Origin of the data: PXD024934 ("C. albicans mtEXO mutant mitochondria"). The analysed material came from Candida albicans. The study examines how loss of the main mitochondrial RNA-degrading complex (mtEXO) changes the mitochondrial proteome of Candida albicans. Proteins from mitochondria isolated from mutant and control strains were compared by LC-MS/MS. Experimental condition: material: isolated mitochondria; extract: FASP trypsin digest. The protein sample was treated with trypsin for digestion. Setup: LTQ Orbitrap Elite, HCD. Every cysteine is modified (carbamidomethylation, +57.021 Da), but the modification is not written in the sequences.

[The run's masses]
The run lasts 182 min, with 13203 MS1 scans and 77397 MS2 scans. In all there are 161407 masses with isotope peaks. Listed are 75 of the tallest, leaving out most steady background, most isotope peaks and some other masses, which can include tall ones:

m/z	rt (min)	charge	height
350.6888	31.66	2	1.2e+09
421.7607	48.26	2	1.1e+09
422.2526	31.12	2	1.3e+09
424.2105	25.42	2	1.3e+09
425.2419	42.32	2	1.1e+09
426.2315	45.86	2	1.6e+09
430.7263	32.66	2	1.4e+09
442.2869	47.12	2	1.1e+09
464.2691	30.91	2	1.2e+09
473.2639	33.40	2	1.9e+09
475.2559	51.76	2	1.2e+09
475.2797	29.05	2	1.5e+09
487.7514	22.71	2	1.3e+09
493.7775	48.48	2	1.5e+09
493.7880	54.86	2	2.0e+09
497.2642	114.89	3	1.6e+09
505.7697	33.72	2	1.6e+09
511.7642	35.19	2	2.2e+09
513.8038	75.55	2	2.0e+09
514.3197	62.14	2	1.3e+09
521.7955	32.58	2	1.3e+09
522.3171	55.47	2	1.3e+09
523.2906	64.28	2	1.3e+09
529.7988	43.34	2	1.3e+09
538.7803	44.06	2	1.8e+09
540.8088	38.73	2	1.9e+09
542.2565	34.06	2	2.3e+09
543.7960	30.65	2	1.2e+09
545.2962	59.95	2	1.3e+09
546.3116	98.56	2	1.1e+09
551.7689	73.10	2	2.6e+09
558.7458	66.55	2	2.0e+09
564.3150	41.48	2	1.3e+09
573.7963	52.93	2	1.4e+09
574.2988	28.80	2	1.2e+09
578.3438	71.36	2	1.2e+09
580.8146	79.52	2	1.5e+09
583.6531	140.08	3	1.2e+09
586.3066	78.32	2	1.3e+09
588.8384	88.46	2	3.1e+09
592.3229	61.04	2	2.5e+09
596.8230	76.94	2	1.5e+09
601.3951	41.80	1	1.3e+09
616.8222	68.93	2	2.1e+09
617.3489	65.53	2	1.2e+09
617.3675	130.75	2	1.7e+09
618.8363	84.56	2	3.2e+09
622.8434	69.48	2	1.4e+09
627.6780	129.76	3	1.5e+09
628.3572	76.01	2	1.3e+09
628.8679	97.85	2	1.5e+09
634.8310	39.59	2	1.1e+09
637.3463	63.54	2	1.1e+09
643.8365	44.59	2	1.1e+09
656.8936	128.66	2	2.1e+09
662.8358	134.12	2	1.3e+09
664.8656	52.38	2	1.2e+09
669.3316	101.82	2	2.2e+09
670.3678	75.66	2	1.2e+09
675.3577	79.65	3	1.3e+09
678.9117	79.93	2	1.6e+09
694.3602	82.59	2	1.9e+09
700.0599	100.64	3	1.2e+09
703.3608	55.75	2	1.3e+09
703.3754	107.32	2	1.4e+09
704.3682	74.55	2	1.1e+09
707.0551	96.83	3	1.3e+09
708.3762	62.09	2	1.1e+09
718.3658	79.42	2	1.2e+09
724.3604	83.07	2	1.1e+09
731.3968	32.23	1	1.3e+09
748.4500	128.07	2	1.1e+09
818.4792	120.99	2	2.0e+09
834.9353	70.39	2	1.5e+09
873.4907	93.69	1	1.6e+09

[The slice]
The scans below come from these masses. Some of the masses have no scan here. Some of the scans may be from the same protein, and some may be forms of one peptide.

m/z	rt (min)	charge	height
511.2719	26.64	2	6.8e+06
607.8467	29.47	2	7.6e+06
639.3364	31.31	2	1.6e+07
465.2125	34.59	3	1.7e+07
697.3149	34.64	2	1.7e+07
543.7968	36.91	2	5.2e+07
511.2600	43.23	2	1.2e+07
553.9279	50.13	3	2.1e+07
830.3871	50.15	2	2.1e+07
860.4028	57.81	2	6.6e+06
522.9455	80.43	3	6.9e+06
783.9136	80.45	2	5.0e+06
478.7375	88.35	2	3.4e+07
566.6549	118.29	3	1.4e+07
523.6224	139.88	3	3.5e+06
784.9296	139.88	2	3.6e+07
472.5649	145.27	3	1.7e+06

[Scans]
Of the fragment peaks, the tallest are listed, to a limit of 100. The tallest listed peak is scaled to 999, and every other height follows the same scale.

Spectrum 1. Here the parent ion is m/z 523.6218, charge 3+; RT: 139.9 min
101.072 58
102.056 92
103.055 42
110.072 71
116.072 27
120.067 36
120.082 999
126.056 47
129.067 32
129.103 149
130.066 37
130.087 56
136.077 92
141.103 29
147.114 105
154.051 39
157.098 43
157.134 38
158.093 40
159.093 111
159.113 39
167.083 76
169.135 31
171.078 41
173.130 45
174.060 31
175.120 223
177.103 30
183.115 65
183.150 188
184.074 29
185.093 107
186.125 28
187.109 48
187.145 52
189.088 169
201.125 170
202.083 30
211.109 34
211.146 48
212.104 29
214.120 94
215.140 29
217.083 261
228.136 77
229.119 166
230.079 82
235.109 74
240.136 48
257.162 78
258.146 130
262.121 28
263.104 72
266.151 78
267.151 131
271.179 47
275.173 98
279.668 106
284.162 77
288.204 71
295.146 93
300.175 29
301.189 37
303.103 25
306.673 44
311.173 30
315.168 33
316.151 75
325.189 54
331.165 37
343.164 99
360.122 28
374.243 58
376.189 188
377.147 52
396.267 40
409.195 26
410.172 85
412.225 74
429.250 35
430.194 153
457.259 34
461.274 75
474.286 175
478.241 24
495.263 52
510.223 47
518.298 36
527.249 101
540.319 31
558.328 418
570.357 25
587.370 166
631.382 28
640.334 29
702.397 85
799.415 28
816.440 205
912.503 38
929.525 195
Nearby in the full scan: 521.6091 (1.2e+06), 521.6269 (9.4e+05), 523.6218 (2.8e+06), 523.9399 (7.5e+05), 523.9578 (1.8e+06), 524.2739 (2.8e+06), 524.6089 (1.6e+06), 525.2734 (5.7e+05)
What each peak is: 175.120: y1 +R, 288.204: y2 +L, 474.286: y3 +W, 587.370: y4 +L, 702.397: y5 +D, 816.440: y6 +N, 929.525: y7 +I, 217.083: b2 +SE, 316.151: b3 +V, 430.194: b4 +N, 527.249: b5 +P, 640.334: b6 +I, 158.093: y1-NH3, 271.179: y2-NH3, 457.259: y3-NH3, 799.415: y6-NH3, 912.503: y7-NH3, 510.223: b5-NH3, 189.088: a2, 311.173: internal VNP, 325.189: internal NPI, 343.164: internal EVN, 102.056: immonium E, 159.093: immonium W
Leading candidate: SEVNPIINDLWLR
Confidence: firm
Source protein: Eukaryotic translation initiation factor 4E (TIF45, Q9P975)

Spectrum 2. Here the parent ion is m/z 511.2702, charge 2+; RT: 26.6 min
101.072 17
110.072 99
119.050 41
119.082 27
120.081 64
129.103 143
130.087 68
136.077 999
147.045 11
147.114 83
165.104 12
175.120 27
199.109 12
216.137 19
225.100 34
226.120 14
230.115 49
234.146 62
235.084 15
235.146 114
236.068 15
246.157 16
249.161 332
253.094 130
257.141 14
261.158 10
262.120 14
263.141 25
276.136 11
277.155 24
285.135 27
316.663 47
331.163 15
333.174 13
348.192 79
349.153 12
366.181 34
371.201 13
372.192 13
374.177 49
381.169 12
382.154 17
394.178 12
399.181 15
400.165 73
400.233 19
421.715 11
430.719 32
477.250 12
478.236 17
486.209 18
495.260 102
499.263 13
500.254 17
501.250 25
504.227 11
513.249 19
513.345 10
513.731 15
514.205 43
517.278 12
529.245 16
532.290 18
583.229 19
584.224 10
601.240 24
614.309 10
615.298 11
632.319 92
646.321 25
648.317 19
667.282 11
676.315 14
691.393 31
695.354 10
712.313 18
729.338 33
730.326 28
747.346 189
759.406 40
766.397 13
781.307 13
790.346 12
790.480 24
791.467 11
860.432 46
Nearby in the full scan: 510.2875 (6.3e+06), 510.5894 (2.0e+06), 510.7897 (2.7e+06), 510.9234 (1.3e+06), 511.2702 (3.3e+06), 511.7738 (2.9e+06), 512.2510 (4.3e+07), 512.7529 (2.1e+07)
What each peak is: 147.114: y1 +K, 261.158: y2 +N, 517.278: y4 +QQ, 646.321: y5 +E, 759.406: y6 +I, 263.141: b2 +YV, 129.103: y1-H2O, 130.087: y1-NH3, 372.192: y3-NH3, 499.263: y4-H2O, 500.254: y4-NH3, 371.201: y6-H2O++, 235.146: a2, 101.072: immonium Q, 136.077: immonium Y
Leading candidate: YVIEQQNK
Confidence: firm
Source protein: 6-phosphogluconolactonase-like protein (SOL3, Q59PZ6)

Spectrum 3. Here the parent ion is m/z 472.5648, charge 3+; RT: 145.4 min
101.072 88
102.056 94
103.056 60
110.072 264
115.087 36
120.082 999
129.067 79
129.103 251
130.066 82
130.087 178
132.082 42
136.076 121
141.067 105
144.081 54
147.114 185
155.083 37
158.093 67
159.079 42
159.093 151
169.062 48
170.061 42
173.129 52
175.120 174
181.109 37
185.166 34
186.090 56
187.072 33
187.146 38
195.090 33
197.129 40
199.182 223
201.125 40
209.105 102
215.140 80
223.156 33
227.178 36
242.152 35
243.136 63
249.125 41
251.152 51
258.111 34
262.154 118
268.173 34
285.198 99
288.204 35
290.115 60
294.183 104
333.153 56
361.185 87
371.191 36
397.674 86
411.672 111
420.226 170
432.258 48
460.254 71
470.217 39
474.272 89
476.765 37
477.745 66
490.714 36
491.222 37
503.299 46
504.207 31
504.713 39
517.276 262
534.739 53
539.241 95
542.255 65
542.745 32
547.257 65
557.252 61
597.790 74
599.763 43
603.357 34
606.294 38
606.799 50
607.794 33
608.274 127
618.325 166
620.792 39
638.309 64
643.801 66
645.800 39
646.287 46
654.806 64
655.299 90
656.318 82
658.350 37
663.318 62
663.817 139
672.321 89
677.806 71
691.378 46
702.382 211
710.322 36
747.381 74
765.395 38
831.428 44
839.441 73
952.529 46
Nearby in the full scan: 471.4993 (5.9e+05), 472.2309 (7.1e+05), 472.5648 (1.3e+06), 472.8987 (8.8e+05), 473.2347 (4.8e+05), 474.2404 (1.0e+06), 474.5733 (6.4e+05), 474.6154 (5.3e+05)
What each peak is: no assignments
Leading candidate: no confident match

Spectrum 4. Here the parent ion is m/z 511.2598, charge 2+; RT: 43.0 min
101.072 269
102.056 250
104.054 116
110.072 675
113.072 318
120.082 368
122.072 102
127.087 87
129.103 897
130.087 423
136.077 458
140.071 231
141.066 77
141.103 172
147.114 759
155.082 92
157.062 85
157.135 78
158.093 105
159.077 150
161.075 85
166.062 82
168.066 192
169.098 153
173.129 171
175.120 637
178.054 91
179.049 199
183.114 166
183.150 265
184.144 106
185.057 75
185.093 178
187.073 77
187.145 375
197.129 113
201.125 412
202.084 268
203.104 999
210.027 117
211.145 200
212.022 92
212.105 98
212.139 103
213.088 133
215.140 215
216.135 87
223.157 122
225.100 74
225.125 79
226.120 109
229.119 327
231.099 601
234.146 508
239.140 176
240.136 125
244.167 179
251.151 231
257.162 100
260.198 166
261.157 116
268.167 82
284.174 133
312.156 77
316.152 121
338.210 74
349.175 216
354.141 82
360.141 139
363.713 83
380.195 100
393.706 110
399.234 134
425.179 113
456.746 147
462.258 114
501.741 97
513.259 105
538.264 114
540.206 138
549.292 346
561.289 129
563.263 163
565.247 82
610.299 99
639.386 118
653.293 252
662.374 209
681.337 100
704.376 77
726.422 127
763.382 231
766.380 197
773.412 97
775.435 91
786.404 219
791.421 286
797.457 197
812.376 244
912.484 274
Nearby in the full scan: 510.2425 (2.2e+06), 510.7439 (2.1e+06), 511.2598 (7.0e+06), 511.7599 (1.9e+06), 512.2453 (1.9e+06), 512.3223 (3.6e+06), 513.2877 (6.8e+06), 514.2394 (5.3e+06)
What each peak is: 147.114: y1 +K, 234.146: y2 +S, 349.175: y3 +D, 462.258: y4 +L, 549.292: y5 +S, 662.374: y6 +L, 791.421: y7 +E, 231.099: b2 +TE, 360.141: b3 +E, 129.103: y1-H2O, 130.087: y1-NH3, 216.135: y2-H2O, 773.412: y7-H2O, 213.088: b2-H2O, 203.104: a2, 316.152: internal SLD, 102.056: immonium E
Leading candidate: TEELSLDSK
Confidence: firm
Source protein: Eukaryotic translation initiation factor 4E (TIF45, Q9P975)

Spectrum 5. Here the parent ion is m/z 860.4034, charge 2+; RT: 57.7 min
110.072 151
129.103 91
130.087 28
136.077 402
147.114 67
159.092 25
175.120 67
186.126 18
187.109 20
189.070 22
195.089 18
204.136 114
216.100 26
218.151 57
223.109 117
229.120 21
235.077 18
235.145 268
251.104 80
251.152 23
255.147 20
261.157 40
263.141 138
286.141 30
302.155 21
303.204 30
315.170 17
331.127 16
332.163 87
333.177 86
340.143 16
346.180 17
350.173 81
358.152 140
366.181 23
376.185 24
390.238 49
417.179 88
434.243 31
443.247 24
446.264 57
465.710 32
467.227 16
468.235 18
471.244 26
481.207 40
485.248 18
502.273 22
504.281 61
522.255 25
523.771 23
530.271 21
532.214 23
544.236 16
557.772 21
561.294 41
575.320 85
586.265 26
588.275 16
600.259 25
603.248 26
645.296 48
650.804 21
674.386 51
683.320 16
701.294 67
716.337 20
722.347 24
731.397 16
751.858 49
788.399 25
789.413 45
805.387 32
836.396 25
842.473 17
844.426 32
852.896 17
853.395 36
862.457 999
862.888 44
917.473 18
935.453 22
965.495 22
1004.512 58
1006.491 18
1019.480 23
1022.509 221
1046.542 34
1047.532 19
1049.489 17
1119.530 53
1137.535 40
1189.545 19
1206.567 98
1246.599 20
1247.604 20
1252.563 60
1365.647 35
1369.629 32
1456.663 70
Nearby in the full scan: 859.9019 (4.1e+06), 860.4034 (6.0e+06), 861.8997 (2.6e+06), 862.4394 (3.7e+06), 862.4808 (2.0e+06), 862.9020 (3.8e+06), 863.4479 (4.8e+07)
What each peak is: 147.114: y1 +K, 204.136: y2 +G, 303.204: y3 +V, 390.238: y4 +S, 504.281: y5 +N, 575.320: y6 +A, 674.386: y7 +V, 789.413: y8 +D, 917.473: y9 +Q, 1004.512: y10 +S, 1119.530: y11 +D, 1206.567: y12 +S, 1369.629: y13 +Y, 1456.663: y14 +S, 263.141: b2 +VY, 350.173: b3 +S, 129.103: y1-H2O, 130.087: y1-NH3, 186.126: y2-H2O, 187.109: y2-NH3, 1189.545: y12-NH3, 332.163: b3-H2O, 235.145: a2, 286.141: internal DVA, 331.127: internal DSQ, 136.077: immonium Y
Leading candidate: VYSYSDSQDVANSVGK selected as M+1
Confidence: firm
Source protein: 6-phosphogluconolactonase-like protein (SOL3, Q59PZ6)

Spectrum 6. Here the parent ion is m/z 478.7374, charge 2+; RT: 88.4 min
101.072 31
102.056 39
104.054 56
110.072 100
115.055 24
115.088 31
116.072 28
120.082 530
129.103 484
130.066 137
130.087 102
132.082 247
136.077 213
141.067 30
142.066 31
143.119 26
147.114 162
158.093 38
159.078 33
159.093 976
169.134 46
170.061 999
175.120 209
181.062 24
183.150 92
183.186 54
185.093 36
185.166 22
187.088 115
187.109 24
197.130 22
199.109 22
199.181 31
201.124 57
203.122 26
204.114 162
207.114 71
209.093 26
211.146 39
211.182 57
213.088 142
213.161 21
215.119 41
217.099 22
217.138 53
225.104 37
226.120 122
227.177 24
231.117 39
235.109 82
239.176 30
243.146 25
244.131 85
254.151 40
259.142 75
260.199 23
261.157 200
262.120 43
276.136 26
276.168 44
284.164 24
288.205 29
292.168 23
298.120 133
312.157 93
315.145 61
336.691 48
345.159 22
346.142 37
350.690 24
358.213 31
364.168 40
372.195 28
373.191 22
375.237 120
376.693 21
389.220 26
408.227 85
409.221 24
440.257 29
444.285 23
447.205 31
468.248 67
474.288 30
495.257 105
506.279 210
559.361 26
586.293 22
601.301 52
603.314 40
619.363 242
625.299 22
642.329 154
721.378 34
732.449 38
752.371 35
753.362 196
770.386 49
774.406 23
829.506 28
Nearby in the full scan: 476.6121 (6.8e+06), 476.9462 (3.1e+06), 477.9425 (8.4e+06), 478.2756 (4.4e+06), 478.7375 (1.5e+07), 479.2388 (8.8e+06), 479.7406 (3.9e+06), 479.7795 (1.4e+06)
What each peak is: 147.114: y1 +K, 261.157: y2 +N, 408.227: y3 +F, 495.257: y4 +S, 642.329: y5 +F, 770.386: y6 +Q, 315.145: b2 +WQ, 129.103: y1-H2O, 130.087: y1-NH3, 243.146: y2-H2O, 244.131: y2-NH3, 625.299: y5-NH3, 752.371: y6-H2O, 753.362: y6-NH3, 376.693: y6-H2O++, 298.120: b2-NH3, 101.072: immonium Q, 120.082: immonium F, 159.093: immonium W
Leading candidate: WQFSFNK
Confidence: firm
Source protein: Eukaryotic translation initiation factor 4E (TIF45, Q9P975)
Likely interfering peptide: YKPDVPILMVTR (3+), giving 175.120: y1, 276.168: y2, 292.168: b2, 375.237: y3, 389.220: b3, 506.279: y4, 603.314: b5, 619.363: y5, 732.449: y6, 829.506: y7

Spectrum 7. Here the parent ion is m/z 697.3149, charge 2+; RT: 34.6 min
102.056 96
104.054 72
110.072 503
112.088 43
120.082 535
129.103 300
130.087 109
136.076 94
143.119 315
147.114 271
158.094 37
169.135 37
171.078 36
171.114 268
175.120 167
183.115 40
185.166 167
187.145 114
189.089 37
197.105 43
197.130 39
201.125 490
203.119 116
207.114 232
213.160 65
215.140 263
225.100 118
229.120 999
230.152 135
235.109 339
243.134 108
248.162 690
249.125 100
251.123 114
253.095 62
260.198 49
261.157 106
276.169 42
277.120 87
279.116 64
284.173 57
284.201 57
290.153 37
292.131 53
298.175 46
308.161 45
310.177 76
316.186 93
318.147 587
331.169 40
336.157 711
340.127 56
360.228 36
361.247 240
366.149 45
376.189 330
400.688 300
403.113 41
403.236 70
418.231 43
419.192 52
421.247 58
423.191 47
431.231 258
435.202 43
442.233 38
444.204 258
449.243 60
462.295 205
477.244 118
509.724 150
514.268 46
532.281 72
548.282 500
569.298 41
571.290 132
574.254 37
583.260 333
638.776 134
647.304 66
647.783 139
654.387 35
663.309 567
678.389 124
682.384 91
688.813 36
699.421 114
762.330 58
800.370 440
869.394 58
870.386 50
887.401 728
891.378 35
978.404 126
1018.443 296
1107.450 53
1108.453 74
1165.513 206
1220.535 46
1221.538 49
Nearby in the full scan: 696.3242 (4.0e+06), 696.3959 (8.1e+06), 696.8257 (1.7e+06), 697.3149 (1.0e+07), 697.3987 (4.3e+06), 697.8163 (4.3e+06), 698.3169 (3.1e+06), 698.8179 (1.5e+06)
What each peak is: 175.120: y1 +R, 276.169: y2 +T, 477.244: y4 +SN, 548.282: y5 +A, 663.309: y6 +D, 800.370: y7 +H, 400.688: y7++, 887.401: y8 +S, 444.204: y8++, 1018.443: y9 +M, 509.724: y9++, 1165.513: y10 +F, 583.260: y10++, 647.783: y11++ +E, 229.120: b2 +VE, 376.189: b3 +F, 158.094: y1-NH3, 869.394: y8-H2O, 435.202: y8-H2O++, 574.254: y10-H2O++, 638.776: y11-H2O++, 201.125: a2, 197.105: internal SH-CO, 225.100: internal SH, 249.125: internal EF-CO, 251.123: internal FM-CO, 253.095: internal HD, 277.120: internal EF, 279.116: internal FM, 340.127: internal SHD, 366.149: internal FMS, 102.056: immonium E, 104.054: immonium M, 110.072: immonium H, 112.088: immonium R-NH3, 120.082: immonium F
Leading candidate: VEFMSHDASNTR
Confidence: firm
Source protein: Eukaryotic translation initiation factor 4E (TIF45, Q9P975)
Likely interfering peptide: AVLESEDGDDVNK (2+), giving 147.114: y1, 171.114: b2, 261.157: y2, 284.201: b3, 360.228: y3, 647.304: y6, 762.330: y7, 891.378: y8, 978.404: y9, 1107.450: y10, 1220.535: y11

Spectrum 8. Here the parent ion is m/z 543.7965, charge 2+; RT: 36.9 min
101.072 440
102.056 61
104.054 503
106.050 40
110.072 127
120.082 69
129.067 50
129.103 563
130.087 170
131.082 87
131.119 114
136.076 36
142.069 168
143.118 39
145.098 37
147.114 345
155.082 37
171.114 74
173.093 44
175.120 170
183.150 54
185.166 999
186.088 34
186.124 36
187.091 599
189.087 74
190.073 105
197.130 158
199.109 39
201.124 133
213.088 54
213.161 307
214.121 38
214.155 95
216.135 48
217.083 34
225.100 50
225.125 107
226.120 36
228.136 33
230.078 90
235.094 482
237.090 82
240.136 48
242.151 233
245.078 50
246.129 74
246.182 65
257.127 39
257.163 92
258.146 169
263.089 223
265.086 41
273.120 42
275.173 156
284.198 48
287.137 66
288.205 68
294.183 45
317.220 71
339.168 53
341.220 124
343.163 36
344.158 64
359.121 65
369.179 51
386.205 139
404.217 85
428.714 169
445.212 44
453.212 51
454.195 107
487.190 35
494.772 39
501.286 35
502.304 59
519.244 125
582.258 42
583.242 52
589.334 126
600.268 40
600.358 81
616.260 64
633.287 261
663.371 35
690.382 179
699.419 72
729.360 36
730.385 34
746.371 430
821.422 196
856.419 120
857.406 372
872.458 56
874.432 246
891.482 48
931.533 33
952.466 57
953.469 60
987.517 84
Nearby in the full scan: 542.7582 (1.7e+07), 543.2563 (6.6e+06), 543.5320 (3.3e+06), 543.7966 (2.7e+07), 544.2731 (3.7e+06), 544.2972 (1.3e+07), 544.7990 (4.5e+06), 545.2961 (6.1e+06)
What each peak is: 147.114: y1 +K, 275.173: y2 +Q, 404.217: y3 +E, 519.244: y4 +D, 633.287: y5 +N, 746.371: y6 +L, 874.432: y7 +Q, 987.517: y8 +L, 213.161: b2 +VL, 341.220: b3 +Q, 129.103: y1-H2O, 130.087: y1-NH3, 257.163: y2-H2O, 258.146: y2-NH3, 386.205: y3-H2O, 616.260: y5-NH3, 856.419: y7-H2O, 857.406: y7-NH3, 428.714: y7-H2O++, 185.166: a2, 343.163: internal LND, 359.121: internal NDE, 101.072: immonium Q, 102.056: immonium E
Leading candidate: VLQLNDEQK
Confidence: firm
Source protein: Eukaryotic translation initiation factor 4E (TIF45, Q9P975)
Likely interfering peptide: MMMTSGQAVK (2+), giving 246.182: y2, 263.089: b2, 317.220: y3, 502.304: y5, 589.334: y6, 690.382: y7, 821.422: y8, 952.466: y9

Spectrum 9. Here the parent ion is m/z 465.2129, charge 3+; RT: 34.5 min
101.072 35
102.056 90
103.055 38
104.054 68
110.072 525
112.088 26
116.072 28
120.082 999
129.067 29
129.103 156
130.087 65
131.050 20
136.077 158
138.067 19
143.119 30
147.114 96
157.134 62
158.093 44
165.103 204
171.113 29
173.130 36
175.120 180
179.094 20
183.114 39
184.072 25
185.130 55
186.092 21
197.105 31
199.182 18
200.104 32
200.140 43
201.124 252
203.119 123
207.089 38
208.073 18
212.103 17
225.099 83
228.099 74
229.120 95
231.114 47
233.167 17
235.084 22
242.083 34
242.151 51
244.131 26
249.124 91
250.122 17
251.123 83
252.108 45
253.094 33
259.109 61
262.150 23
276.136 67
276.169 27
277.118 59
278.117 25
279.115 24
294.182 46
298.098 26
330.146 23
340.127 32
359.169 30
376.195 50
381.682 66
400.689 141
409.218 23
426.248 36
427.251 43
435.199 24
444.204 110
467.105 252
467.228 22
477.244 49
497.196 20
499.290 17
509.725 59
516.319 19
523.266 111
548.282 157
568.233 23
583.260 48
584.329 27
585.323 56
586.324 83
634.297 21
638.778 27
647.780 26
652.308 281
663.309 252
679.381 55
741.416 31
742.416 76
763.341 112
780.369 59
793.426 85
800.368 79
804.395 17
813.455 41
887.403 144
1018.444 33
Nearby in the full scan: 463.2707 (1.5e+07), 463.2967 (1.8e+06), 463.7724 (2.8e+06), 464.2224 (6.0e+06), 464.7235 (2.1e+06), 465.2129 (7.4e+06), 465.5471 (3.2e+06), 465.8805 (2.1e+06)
Same neutral mass as scan 7, at another charge and at about the same time. Recurring here: that scan's y7, y7++, y8, y8++, y9, y9++, y10++ and y11++.
What each peak is: 175.120: y1 +R, 276.169: y2 +T, 477.244: y4 +SN, 548.282: y5 +A, 663.309: y6 +D, 800.368: y7 +H, 400.689: y7++, 887.403: y8 +S, 444.204: y8++, 1018.444: y9 +M, 509.725: y9++, 583.260: y10++ +F, 647.780: y11++ +E, 229.120: b2 +VE, 158.093: y1-NH3, 435.199: y8-H2O++, 638.778: y11-H2O++, 201.124: a2, 197.105: internal SH-CO, 207.089: internal SH-H2O, 225.099: internal SH, 249.124: internal EF-CO, 251.123: internal FM-CO, 253.094: internal HD, 259.109: internal EF-H2O, 277.118: internal EF, 279.115: internal FM, 340.127: internal SHD, 102.056: immonium E, 104.054: immonium M, 110.072: immonium H, 112.088: immonium R-NH3, 120.082: immonium F
Leading candidate: VEFMSHDASNTR
Confidence: firm
Source protein: Eukaryotic translation initiation factor 4E (TIF45, Q9P975)

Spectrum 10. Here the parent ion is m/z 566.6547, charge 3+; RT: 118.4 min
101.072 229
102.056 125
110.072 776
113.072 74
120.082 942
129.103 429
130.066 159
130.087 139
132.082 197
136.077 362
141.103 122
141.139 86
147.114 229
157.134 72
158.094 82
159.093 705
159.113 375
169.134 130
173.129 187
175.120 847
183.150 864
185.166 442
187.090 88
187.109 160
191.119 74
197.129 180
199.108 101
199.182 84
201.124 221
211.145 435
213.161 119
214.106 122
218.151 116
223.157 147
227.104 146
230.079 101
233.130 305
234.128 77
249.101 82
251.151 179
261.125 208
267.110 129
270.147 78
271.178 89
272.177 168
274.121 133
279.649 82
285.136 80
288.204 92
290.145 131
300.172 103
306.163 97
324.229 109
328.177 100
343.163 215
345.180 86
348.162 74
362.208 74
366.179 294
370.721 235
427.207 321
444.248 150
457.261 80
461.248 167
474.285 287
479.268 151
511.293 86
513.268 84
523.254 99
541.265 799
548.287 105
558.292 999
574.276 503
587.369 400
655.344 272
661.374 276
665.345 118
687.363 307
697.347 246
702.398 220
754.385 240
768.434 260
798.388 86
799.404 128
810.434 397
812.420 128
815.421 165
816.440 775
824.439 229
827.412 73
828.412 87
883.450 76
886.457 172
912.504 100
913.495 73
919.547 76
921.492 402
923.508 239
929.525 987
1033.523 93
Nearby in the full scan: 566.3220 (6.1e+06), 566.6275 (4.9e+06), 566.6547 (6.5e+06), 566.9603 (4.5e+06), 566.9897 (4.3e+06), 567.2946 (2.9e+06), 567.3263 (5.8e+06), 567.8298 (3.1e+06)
What each peak is: 175.120: y1 +R, 288.204: y2 +L, 474.285: y3 +W, 587.369: y4 +L, 702.398: y5 +D, 816.440: y6 +N, 929.525: y7 +I, 345.180: b3 +KSE, 444.248: b4 +V, 558.292: b5 +N, 279.649: b5++, 655.344: b6 +P, 328.177: b6++, 768.434: b7 +I, 158.094: y1-NH3, 271.178: y2-NH3, 457.261: y3-NH3, 912.504: y7-NH3, 199.108: b2-NH3, 541.265: b5-NH3, 324.229: internal PII, 343.163: internal EVN, 102.056: immonium E, 159.093: immonium W
Leading candidate: KSEVNPIINDLWLR selected as M+1
Confidence: firm
Source protein: Eukaryotic translation initiation factor 4E (TIF45, Q9P975)

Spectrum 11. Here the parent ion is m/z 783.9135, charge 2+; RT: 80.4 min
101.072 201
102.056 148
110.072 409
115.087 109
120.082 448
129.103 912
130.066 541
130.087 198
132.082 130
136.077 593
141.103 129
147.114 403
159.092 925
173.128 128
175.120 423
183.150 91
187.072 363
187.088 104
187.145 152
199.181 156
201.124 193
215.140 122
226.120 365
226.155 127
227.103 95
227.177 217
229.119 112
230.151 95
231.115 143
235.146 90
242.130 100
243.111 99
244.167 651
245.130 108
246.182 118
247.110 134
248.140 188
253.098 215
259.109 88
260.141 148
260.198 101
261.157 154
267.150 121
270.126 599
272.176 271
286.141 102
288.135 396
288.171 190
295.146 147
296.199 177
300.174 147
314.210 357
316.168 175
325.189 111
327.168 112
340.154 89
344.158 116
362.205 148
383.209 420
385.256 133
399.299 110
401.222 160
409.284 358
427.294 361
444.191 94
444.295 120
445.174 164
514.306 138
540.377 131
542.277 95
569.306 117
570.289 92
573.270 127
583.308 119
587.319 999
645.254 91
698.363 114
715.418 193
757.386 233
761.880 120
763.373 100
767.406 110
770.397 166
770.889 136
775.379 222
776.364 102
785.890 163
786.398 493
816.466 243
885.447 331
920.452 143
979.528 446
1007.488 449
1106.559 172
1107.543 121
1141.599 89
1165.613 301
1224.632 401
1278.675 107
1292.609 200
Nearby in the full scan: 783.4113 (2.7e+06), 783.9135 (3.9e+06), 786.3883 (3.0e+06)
What each peak is: 147.114: y1 +K, 261.157: y2 +N, 362.205: y3 +T, 587.319: y5 +PQ, 715.418: y6 +K, 816.466: y7 +T, 979.528: y8 +Y, 1165.613: y9 +W, 583.308: y9++, 288.135: b2 +WT, 401.222: b3 +L, 129.103: y1-H2O, 130.087: y1-NH3, 569.306: y5-H2O, 570.289: y5-NH3, 270.126: b2-H2O, 383.209: b3-H2O, 260.141: a2, 327.168: internal PQT, 344.158: internal QTN, 101.072: immonium Q, 136.077: immonium Y, 159.092: immonium W
Leading candidate: WTLWYTKPQTNK selected as M+1
Confidence: firm
Source protein: Eukaryotic translation initiation factor 4E (TIF45, Q9P975)

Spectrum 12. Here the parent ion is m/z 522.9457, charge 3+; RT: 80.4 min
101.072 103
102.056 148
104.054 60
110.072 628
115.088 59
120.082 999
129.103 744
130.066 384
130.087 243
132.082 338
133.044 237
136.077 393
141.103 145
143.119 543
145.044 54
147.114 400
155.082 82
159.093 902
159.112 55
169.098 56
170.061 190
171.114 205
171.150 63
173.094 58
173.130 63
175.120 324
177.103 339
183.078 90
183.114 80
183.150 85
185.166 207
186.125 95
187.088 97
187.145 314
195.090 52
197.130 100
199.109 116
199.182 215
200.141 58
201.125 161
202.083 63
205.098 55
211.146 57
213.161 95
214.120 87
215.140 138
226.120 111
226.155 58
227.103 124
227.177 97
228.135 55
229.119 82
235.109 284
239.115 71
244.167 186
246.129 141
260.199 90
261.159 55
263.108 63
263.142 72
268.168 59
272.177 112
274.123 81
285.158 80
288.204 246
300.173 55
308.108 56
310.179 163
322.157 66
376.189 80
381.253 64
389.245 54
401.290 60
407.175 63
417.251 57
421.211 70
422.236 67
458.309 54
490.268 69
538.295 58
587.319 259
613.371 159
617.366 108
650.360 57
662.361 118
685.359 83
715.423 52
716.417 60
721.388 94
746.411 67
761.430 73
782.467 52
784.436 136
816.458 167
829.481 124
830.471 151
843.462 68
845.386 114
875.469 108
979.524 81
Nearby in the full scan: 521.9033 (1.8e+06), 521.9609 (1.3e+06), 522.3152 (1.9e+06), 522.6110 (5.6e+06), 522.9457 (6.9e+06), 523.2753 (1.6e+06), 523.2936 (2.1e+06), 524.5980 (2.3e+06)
What each peak is: 147.114: y1 +K, 261.159: y2 +N, 490.268: y4 +QT, 587.319: y5 +P, 715.423: y6 +K, 816.458: y7 +T, 979.524: y8 +Y, 129.103: y1-H2O, 130.087: y1-NH3, 173.094: y3-NH3++, 285.158: y5-H2O++, 101.072: immonium Q, 136.077: immonium Y, 159.093: immonium W
Leading candidate: WTLWYTKPQTNK selected as M+1
Confidence: good
Source protein: Eukaryotic translation initiation factor 4E (TIF45, Q9P975)

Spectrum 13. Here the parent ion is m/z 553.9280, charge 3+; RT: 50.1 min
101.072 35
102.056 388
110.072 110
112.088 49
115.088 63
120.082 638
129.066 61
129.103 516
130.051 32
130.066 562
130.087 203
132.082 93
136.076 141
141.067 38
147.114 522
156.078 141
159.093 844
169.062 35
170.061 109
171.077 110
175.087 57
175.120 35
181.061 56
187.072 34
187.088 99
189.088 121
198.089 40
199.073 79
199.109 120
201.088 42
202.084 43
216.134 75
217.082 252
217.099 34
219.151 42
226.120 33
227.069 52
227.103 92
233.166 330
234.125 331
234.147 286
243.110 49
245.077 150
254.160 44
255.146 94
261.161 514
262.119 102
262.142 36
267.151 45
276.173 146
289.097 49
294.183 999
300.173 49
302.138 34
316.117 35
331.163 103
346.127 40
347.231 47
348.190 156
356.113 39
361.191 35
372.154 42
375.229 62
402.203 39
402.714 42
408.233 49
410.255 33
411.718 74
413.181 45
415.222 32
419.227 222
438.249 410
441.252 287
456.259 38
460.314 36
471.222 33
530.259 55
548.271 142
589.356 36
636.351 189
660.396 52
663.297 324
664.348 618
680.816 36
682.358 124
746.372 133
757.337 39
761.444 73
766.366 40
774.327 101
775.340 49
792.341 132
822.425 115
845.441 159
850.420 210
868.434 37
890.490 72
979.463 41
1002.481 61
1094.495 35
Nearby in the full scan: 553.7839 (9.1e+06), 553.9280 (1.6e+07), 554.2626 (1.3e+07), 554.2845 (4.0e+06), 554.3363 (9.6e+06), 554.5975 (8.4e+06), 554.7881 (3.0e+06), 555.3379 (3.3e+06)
What each peak is: 147.114: y1 +K, 234.147: y2 +S, 348.190: y3 +N, 419.227: y4 +A, 548.271: y5 +E, 663.297: y6 +D, 792.341: y7 +E, 680.816: y11++, 187.072: b2 +EG, 456.259: b4 +IR, 682.358: b6 +PE, 868.434: b7 +W, 757.337: b13++, 129.103: y1-H2O, 130.087: y1-NH3, 216.134: y2-H2O, 331.163: y3-NH3, 402.203: y4-NH3, 530.259: y5-H2O, 774.327: y7-H2O, 169.062: b2-H2O, 438.249: b4-H2O, 664.348: b6-H2O, 850.420: b7-H2O, 979.463: b8-H2O, 1094.495: b9-H2O, 102.056: a1, 316.117: internal DEA, 112.088: immonium R-NH3, 159.093: immonium W
Leading candidate: EGIRPEWEDEANSK
Confidence: firm
Source protein: Eukaryotic translation initiation factor 4E (TIF45, Q9P975)
Likely interfering peptide: TDETAEILSK (2+), giving 217.082: b2, 346.127: b3, 347.231: y3, 460.314: y4, 589.356: y5, 660.396: y6, 761.444: y7, 890.490: y8

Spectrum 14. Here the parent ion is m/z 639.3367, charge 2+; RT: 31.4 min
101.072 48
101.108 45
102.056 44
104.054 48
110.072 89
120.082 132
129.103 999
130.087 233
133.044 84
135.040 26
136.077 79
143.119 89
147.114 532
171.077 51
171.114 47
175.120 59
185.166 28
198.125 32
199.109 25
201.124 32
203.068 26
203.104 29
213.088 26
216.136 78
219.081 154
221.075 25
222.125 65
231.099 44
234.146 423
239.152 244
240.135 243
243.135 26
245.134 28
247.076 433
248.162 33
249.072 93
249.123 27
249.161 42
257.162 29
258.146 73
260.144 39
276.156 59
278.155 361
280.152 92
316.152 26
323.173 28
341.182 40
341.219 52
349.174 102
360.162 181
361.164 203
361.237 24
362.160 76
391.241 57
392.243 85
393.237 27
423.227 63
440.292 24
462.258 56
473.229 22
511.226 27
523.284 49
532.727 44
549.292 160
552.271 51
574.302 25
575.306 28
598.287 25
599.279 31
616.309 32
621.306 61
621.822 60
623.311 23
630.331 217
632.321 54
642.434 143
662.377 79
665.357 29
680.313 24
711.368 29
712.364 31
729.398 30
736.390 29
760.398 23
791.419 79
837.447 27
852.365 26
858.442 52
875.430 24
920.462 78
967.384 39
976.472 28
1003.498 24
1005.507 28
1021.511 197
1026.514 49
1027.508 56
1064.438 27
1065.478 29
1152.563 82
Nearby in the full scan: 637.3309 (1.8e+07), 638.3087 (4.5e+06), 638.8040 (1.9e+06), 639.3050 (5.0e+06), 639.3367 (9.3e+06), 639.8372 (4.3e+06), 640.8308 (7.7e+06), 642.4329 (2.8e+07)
Compared with scan 4, this peptide measures about 256.15 Da heavier. The peaks in common include scan 4's y1, y2, y3, y4, y5, y6 and y7.
What each peak is: 147.114: y1 +K, 234.146: y2 +S, 349.174: y3 +D, 462.258: y4 +L, 549.292: y5 +S, 662.377: y6 +L, 791.419: y7 +E, 920.462: y8 +E, 1021.511: y9 +T, 575.306: y10++ +K, 257.162: b2 +QK, 129.103: y1-H2O, 130.087: y1-NH3, 216.136: y2-H2O, 1003.498: y9-H2O, 239.152: b2-H2O, 240.135: b2-NH3, 341.182: b3-NH3, 598.287: b5-H2O, 711.368: b6-H2O, 1026.514: b9-H2O, 1027.508: b9-NH3, 101.072: a1, 630.331: parent-H2O++, 316.152: internal SLD, 473.229: internal TEEL, 101.108: immonium K, 102.056: immonium E
Leading candidate: QKTEELSLDSK
Confidence: firm
Source protein: Eukaryotic translation initiation factor 4E (TIF45, Q9P975)

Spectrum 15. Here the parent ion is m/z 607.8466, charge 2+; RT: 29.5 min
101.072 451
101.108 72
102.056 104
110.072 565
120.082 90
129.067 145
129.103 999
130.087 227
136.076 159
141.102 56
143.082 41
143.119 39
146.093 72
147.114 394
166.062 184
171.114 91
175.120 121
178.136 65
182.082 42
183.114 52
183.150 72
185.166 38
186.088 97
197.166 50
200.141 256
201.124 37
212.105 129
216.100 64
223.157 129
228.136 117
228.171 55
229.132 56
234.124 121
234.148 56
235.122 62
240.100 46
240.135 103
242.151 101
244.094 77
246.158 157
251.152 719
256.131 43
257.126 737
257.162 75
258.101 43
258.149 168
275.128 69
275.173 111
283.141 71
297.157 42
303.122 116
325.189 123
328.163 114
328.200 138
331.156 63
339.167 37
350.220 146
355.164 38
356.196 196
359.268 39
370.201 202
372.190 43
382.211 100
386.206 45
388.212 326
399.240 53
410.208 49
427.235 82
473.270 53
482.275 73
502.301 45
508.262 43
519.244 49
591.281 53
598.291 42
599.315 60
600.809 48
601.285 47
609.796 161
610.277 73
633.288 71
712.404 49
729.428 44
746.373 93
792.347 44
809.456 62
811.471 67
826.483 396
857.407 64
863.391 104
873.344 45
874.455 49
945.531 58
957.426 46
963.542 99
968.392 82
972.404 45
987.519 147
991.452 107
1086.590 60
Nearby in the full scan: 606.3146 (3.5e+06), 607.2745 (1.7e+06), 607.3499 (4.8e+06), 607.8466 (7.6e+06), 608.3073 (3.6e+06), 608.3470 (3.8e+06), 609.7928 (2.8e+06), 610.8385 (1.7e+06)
Against scan 8, the neutral mass is about 128.10 Da heavier. Recurring here: that scan's y1, y2, y4, y5, y6 and y8.
What each peak is: 147.114: y1 +K, 275.173: y2 +Q, 519.244: y4 +DE, 633.288: y5 +N, 746.373: y6 +L, 987.519: y8 +LQ, 1086.590: y9 +V, 228.171: b2 +KV, 811.471: b7, 129.103: y1-H2O, 130.087: y1-NH3, 257.162: y2-H2O, 258.149: y2-NH3, 386.206: y3-H2O, 857.407: y7-NH3, 101.108: a1, 101.072: immonium Q, 102.056: immonium E
Leading candidate: KVLQLNDEQK
Confidence: good
Source protein: Eukaryotic translation initiation factor 4E (TIF45, Q9P975)
Likely interfering peptide: LHHPNILNQK (2+), giving 251.152: b2, 388.212: b3, 502.301: y4, 729.428: y6, 826.483: y7, 963.542: y8

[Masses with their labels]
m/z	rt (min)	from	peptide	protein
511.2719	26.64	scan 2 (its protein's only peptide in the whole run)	YVIEQQNK	SOL3 (rests on one peptide)
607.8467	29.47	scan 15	KVLQLNDEQK	TIF45
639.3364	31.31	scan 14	QKTEELSLDSK	TIF45
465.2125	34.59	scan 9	VEFMSHDASNTR	TIF45
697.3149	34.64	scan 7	VEFMSHDASNTR	TIF45
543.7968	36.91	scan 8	VLQLNDEQK	TIF45
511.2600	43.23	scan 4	TEELSLDSK	TIF45
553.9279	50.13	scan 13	EGIRPEWEDEANSK	TIF45
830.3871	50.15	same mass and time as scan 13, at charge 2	EGIRPEWEDEANSK	TIF45
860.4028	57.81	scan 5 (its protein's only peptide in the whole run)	VYSYSDSQDVANSVGK selected as M+1	SOL3 (rests on one peptide)
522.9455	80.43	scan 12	WTLWYTKPQTNK selected as M+1	TIF45
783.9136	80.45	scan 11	WTLWYTKPQTNK selected as M+1	TIF45
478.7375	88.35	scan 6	WQFSFNK	TIF45
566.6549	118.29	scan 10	KSEVNPIINDLWLR selected as M+1	TIF45
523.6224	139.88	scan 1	SEVNPIINDLWLR	TIF45
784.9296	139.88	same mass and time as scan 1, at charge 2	SEVNPIINDLWLR	TIF45
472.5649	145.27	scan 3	not assigned	-

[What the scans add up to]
- Scans 1, 4, 6, 7, 8, 9, 10, 11, 12, 13, 14 and 15: 10 peptides of Eukaryotic translation initiation factor 4E (TIF45, Q9P975). These scans cover residues 7-17, 36-47, 91-104, 108-128 and 180-201 of its 209 residues.
- Scans 2 and 5: 2 peptides of 6-phosphogluconolactonase-like protein (SOL3, Q59PZ6). These scans cover residues 5-28 of its 259 residues.